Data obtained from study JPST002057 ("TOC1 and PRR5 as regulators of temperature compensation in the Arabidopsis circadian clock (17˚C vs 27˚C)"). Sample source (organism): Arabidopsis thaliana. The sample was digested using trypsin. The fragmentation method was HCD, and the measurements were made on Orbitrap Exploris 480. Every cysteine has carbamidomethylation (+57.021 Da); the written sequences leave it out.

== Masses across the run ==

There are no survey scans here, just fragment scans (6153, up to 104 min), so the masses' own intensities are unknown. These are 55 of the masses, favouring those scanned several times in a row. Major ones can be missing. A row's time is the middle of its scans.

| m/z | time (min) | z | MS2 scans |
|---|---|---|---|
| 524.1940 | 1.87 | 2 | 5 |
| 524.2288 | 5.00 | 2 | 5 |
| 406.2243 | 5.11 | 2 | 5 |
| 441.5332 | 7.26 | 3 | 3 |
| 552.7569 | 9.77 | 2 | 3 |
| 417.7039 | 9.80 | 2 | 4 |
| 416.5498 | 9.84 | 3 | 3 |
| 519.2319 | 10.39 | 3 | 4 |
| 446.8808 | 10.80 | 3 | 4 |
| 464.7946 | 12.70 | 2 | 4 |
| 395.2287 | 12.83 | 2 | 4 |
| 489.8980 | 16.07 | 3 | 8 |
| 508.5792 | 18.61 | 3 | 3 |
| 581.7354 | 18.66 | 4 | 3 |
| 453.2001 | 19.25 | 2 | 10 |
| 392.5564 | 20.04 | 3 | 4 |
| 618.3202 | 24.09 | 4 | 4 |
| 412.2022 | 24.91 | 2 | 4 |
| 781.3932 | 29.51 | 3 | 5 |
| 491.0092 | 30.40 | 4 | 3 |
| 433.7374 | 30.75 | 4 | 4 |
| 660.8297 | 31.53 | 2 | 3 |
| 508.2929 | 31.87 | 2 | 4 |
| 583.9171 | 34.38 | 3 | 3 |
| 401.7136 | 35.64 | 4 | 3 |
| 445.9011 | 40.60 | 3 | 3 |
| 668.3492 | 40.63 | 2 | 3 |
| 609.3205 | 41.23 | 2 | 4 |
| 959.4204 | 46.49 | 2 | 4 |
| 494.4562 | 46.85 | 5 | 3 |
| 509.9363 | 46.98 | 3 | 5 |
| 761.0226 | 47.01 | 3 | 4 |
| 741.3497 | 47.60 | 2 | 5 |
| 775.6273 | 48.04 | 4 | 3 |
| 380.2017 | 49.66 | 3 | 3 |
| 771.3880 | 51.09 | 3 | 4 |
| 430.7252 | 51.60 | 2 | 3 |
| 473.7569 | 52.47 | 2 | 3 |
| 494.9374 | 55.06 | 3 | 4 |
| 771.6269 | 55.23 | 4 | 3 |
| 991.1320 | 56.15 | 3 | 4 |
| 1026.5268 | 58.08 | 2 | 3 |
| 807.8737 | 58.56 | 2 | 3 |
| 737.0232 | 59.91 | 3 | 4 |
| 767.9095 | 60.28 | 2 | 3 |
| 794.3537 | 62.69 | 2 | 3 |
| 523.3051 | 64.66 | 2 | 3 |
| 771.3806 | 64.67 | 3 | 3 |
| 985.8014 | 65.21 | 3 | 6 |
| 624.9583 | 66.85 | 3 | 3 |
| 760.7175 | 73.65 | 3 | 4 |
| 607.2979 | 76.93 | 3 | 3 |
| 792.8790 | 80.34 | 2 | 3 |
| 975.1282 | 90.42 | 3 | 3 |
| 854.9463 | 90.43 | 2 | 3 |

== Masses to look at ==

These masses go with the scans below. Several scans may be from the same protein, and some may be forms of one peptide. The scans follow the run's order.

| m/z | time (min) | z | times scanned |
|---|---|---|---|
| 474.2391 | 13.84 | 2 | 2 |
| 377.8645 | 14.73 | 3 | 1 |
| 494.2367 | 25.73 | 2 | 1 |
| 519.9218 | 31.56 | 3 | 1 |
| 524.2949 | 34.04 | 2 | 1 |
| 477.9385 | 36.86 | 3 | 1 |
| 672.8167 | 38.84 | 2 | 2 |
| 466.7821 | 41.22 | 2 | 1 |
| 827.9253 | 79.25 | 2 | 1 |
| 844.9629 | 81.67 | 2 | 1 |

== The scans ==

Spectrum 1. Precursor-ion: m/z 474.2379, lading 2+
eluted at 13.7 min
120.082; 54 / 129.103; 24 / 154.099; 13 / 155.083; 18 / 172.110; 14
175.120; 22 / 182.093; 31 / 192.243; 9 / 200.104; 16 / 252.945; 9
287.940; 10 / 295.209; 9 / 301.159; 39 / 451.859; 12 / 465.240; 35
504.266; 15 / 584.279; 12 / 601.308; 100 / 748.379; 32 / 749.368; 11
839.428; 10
Identified fragments:
m/z 120.082: F immonium
m/z 172.110: a2
m/z 175.120: y1
m/z 182.093: b2-H2O
m/z 200.104: b2
m/z 301.159: y6++
m/z 465.240: precursor-H2O++
m/z 601.308: y6
m/z 748.379: y7
First choice: QAFPASGNR
Certainty: highly likely
Also possible: none close

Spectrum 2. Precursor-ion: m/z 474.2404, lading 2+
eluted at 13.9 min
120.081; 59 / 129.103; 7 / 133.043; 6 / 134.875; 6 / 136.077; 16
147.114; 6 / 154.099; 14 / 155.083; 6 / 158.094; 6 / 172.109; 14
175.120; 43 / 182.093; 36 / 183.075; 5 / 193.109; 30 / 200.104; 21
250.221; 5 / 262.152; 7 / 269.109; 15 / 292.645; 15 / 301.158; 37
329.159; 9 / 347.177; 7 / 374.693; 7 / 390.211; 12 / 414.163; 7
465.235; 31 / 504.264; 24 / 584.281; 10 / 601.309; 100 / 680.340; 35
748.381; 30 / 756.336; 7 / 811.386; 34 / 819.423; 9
The same precursor as scan 1 and at about the same time. The peaks in common include that scan's b2, y1, y6, y6++ and y7.
Identified fragments:
m/z 120.081: F immonium
m/z 158.094: y1-NH3
m/z 172.109: a2
m/z 175.120: y1
m/z 182.093: b2-H2O
m/z 183.075: b2-NH3
m/z 200.104: b2
m/z 292.645: y6-NH3++
m/z 301.158: y6++
m/z 329.159: b3-H2O
m/z 347.177: b3
m/z 374.693: y7++
m/z 465.235: precursor-H2O++
m/z 584.281: b6-H2O
m/z 601.309: y6
m/z 748.381: y7
m/z 756.336: b8-NH3
m/z 819.423: y8
First choice: QAFPASGNR
Certainty: almost certain
Also possible: none close

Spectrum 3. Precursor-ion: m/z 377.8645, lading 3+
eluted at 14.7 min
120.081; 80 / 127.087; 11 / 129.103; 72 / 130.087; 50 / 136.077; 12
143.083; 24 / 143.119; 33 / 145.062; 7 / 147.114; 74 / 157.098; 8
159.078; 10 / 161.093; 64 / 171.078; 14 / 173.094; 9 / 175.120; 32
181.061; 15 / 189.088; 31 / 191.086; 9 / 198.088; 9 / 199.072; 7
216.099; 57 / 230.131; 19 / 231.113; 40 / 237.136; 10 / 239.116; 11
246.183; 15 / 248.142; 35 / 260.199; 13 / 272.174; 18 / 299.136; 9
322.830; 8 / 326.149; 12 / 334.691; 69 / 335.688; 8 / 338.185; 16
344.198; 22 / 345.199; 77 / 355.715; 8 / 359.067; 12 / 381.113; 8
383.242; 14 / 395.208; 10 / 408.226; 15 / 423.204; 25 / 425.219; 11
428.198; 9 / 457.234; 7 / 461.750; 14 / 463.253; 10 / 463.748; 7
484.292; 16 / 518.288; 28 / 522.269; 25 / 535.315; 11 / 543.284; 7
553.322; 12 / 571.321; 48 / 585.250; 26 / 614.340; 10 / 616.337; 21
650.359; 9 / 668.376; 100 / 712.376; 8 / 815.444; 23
Identified fragments:
m/z 120.081: F immonium
m/z 129.103: y1-H2O
m/z 130.087: y1-NH3
m/z 147.114: y1
m/z 161.093: a2
m/z 171.078: b2-H2O
m/z 189.088: b2
m/z 198.088: internal-SQ-H2O
m/z 216.099: internal-SQ
m/z 237.136: internal-HV
m/z 239.116: internal-TH
m/z 246.183: y2
m/z 299.136: b3-H2O
m/z 326.149: internal-STH
m/z 334.691: y6++
m/z 338.185: internal-THV
m/z 383.242: y3
m/z 408.226: y7++
m/z 423.204: internal-PSTH
m/z 425.219: internal-STHV
m/z 463.253: y8-H2O++
m/z 484.292: y4
m/z 522.269: internal-PSTHV
m/z 571.321: y5
m/z 650.359: y6-H2O
m/z 668.376: y6
m/z 815.444: y7
First choice: TSQFPSTHVK
Certainty: almost certain
Also possible: none close

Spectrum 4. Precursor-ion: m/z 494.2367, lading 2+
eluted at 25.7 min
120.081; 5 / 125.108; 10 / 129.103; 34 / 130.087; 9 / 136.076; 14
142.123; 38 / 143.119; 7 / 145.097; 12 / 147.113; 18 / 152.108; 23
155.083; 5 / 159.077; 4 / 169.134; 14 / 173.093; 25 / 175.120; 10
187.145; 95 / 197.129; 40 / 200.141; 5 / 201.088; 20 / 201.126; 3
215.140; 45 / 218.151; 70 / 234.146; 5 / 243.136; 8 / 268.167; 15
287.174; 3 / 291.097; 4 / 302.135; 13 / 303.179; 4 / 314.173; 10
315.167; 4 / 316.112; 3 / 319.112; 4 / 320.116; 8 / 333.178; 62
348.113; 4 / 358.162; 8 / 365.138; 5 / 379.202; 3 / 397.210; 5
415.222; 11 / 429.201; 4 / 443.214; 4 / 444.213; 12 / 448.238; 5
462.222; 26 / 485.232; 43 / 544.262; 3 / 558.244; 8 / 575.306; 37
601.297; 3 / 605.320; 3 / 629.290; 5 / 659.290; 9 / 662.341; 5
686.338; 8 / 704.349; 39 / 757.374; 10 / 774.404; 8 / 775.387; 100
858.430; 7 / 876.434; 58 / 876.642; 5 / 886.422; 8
Identified fragments:
m/z 129.103: y1-H2O
m/z 130.087: y1-NH3
m/z 147.113: y1
m/z 159.077: a2
m/z 200.141: y2-H2O
m/z 201.126: y2-NH3
m/z 218.151: y2
m/z 315.167: y3-H2O
m/z 333.178: y3
m/z 358.162: internal-IED
m/z 397.210: internal-GPEI
m/z 429.201: internal-IEDA
m/z 444.213: y4-H2O
m/z 462.222: y4
m/z 485.232: precursor-H2O++
m/z 575.306: y5
m/z 686.338: y6-H2O
m/z 704.349: y6
m/z 858.430: y8
First choice: EGPEIEDAK
Certainty: almost certain
Also possible: none close

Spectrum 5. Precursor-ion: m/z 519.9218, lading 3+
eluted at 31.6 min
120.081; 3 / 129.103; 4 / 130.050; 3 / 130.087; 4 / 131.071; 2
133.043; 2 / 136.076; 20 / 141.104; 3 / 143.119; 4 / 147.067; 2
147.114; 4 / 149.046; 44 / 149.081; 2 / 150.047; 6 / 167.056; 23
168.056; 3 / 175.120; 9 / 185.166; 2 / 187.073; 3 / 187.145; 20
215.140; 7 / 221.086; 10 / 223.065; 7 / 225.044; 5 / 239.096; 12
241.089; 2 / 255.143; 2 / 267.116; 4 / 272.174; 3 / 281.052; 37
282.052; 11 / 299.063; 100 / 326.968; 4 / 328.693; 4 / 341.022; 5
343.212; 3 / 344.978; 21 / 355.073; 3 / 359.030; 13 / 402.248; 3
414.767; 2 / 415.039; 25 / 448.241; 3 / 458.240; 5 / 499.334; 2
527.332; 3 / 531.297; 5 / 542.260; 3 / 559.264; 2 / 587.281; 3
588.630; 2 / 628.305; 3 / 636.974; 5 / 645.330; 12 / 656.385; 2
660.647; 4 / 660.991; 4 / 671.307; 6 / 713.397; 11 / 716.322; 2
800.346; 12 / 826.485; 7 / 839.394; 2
Identified fragments:
m/z 175.120: y1
m/z 255.143: y2-NH3
m/z 272.174: y2
m/z 343.212: y3
m/z 458.240: y4
m/z 499.334: a5
m/z 527.332: b5
m/z 542.260: b10-NH3++
m/z 587.281: y5
m/z 713.397: b7
m/z 716.322: y6
First choice: GRLSIGEEEEDAPR
Certainty: highly likely
Also possible: none close

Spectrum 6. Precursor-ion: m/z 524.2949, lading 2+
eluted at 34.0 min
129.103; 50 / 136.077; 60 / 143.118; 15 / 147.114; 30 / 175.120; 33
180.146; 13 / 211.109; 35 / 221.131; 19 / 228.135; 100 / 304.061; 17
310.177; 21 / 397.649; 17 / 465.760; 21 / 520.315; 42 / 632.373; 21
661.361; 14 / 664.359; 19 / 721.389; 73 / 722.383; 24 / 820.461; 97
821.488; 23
Identified fragments:
m/z 129.103: y1-H2O
m/z 136.077: Y immonium
m/z 147.114: y1
m/z 211.109: b2-NH3
m/z 228.135: b2
m/z 310.177: y2
m/z 465.760: y9-H2O++
m/z 520.315: y4
m/z 721.389: y7
m/z 820.461: y8
First choice: VQVGGSPLYK
Certainty: almost certain
Also possible: none close

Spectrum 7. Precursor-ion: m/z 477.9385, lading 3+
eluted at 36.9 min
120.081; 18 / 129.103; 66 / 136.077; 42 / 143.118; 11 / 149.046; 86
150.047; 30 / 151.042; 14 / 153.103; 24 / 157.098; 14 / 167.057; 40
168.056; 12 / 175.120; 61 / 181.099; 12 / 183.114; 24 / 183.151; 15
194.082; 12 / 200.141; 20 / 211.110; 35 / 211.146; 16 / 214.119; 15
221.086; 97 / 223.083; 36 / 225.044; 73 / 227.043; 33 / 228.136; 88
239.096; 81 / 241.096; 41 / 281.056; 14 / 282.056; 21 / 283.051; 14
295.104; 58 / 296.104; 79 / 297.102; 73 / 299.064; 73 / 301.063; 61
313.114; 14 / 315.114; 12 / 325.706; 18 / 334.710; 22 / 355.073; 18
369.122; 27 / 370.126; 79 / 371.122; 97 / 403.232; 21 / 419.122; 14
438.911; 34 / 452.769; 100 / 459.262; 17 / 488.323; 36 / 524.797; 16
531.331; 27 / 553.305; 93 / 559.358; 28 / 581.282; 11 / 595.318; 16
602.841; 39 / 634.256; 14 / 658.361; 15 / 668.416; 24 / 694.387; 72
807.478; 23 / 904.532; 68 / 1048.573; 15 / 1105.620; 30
Compared with scan 6, the neutral mass is about 384.22 Da heavier. The peaks in common include that scan's b2. Shifted by that mass: scan 6's y1 to 531.331 (y4 here), y2 to 694.387 (y5 here), y4 to 904.532 (y7 here).
Identified fragments:
m/z 136.077: Y immonium
m/z 175.120: y1
m/z 200.141: a2
m/z 211.110: b2-NH3
m/z 214.119: internal-VGG
m/z 228.136: b2
m/z 403.232: y3
m/z 452.769: y7++
m/z 524.797: y9++
m/z 531.331: y4
m/z 553.305: y10++
m/z 602.841: y11++
m/z 658.361: y12-NH3++
m/z 694.387: y5
m/z 807.478: y6
m/z 904.532: y7
First choice: VQVGGSPLYKVER
Certainty: almost certain
Also possible: none close

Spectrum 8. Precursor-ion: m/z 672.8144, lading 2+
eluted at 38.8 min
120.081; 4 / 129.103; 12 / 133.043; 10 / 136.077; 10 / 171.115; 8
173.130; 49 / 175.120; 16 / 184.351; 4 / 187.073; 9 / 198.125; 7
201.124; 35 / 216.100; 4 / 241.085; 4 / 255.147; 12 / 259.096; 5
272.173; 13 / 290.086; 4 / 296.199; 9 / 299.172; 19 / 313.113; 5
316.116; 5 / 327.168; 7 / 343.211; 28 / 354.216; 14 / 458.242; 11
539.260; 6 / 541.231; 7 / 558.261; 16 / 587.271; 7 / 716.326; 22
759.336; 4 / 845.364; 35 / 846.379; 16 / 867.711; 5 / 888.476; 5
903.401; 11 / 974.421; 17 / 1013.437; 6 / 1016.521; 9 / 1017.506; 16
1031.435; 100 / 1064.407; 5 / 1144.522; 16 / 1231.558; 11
Relative to scan 5, this peptide measures about 213.13 Da lighter. Shared peaks include that scan's y1, y2, y3, y4 and y6.
Identified fragments:
m/z 171.115: internal-IG
m/z 173.130: a2
m/z 175.120: y1
m/z 187.073: internal-GE
m/z 201.124: b2
m/z 241.085: internal-EE-H2O
m/z 255.147: y2-NH3
m/z 259.096: internal-EE
m/z 272.173: y2
m/z 296.199: b3-H2O
m/z 316.116: internal-GEE
m/z 343.211: y3
m/z 458.242: y4
m/z 716.326: y6
m/z 845.364: y7
m/z 974.421: y8
m/z 1013.437: y9-H2O
m/z 1031.435: y9
m/z 1144.522: y10
m/z 1231.558: y11
First choice: LSIGEEEEDAPR
Certainty: almost certain
Also possible: none close

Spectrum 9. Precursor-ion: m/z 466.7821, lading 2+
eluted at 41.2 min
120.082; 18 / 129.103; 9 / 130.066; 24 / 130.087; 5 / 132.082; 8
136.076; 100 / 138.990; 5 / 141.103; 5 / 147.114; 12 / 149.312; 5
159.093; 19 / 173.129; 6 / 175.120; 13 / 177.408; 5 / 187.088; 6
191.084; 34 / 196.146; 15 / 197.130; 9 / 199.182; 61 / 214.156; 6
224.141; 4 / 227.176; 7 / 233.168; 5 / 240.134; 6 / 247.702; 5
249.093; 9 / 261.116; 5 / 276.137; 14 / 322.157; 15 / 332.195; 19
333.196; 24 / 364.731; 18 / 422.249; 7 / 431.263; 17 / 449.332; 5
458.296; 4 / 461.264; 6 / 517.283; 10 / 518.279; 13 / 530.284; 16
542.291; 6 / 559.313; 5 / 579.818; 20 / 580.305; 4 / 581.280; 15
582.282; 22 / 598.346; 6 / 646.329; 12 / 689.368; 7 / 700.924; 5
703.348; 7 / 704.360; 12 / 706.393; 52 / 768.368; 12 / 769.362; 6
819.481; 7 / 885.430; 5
Identified fragments:
m/z 120.082: F immonium
m/z 129.103: y1-H2O
m/z 130.087: y1-NH3
m/z 147.114: y1
m/z 199.182: a2
m/z 227.176: b2
m/z 332.195: y3
m/z 431.263: y4
m/z 542.291: y5-NH3
m/z 689.368: y6-NH3
m/z 706.393: y6
m/z 819.481: y7
First choice: IIFQVGQK
Certainty: almost certain
Also possible: none close

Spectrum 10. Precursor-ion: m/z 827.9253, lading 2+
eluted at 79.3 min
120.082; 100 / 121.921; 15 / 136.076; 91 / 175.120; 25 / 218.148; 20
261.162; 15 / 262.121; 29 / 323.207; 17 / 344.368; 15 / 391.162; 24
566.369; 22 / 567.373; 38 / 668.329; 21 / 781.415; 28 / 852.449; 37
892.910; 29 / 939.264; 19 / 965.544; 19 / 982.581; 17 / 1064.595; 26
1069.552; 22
Identified fragments:
m/z 120.082: F immonium
m/z 136.076: Y immonium
m/z 262.121: b2
m/z 391.162: b3
m/z 668.329: y6
m/z 781.415: y7
m/z 852.449: y8
m/z 965.544: y9
m/z 1064.595: y10
First choice: FNEEAVLALYSGDVK
Certainty: highly likely
Also possible: none close

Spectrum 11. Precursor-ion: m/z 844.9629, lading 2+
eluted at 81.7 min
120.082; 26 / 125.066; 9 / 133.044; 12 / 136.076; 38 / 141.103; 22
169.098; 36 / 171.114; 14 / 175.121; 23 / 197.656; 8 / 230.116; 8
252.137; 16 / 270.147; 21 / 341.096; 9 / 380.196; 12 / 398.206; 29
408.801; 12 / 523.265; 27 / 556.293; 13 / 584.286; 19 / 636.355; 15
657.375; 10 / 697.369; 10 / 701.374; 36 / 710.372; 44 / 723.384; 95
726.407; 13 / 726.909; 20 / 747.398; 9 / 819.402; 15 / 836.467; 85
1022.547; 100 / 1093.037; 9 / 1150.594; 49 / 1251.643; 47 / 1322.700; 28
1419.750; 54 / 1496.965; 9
Identified fragments:
m/z 136.076: Y immonium
m/z 141.103: internal-PA-CO
m/z 169.098: internal-PA
m/z 171.114: b2
m/z 175.121: y1
m/z 230.116: internal-TQ
m/z 252.137: internal-PAT-H2O
m/z 270.147: internal-PAT
m/z 398.206: internal-PATQ
m/z 523.265: y4
m/z 584.286: internal-PATQW
m/z 636.355: y5
m/z 697.369: internal-PATQWI
m/z 701.374: y12-H2O++
m/z 710.372: y12++
m/z 723.384: y6
m/z 836.467: y7
m/z 1022.547: y8
m/z 1150.594: y9
m/z 1251.643: y10
m/z 1322.700: y11
m/z 1419.750: y12
First choice: LGVPATQWISIYNAR
Certainty: almost certain
Also possible: none close

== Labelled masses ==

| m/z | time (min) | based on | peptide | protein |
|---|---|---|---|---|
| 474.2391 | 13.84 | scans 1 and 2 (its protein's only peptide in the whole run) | QAFPASGNR | RRP6L2 (rests on one peptide) |
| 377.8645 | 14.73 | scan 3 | TSQFPSTHVK | non-specific serine/threonine protein kinase (A0A7G2EPX0) |
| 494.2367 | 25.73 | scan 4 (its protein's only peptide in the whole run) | EGPEIEDAK | TFCA (rests on one peptide) |
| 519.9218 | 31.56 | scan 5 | GRLSIGEEEEDAPR | non-specific serine/threonine protein kinase (A0A7G2EPX0) |
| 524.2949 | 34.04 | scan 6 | VQVGGSPLYK | non-specific serine/threonine protein kinase (A0A7G2EPX0) |
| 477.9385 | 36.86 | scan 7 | VQVGGSPLYKVER | non-specific serine/threonine protein kinase (A0A7G2EPX0) |
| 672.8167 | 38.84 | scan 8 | LSIGEEEEDAPR | non-specific serine/threonine protein kinase (A0A7G2EPX0) |
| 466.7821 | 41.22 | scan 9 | IIFQVGQK | non-specific serine/threonine protein kinase (A0A7G2EPX0) |
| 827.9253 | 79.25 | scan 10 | FNEEAVLALYSGDVK | At4g10320 |
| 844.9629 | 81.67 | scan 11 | LGVPATQWISIYNAR | non-specific serine/threonine protein kinase (A0A7G2EPX0) |

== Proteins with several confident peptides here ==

- Scans 3, 5, 6, 7, 8, 9 and 11: 7 peptides of non-specific serine/threonine protein kinase (AT9943_LOCUS10940, A0A7G2EPX0). These scans cover residues 301-313, 605-612, 614-627, 632-646 and 847-856 of its 875 residues.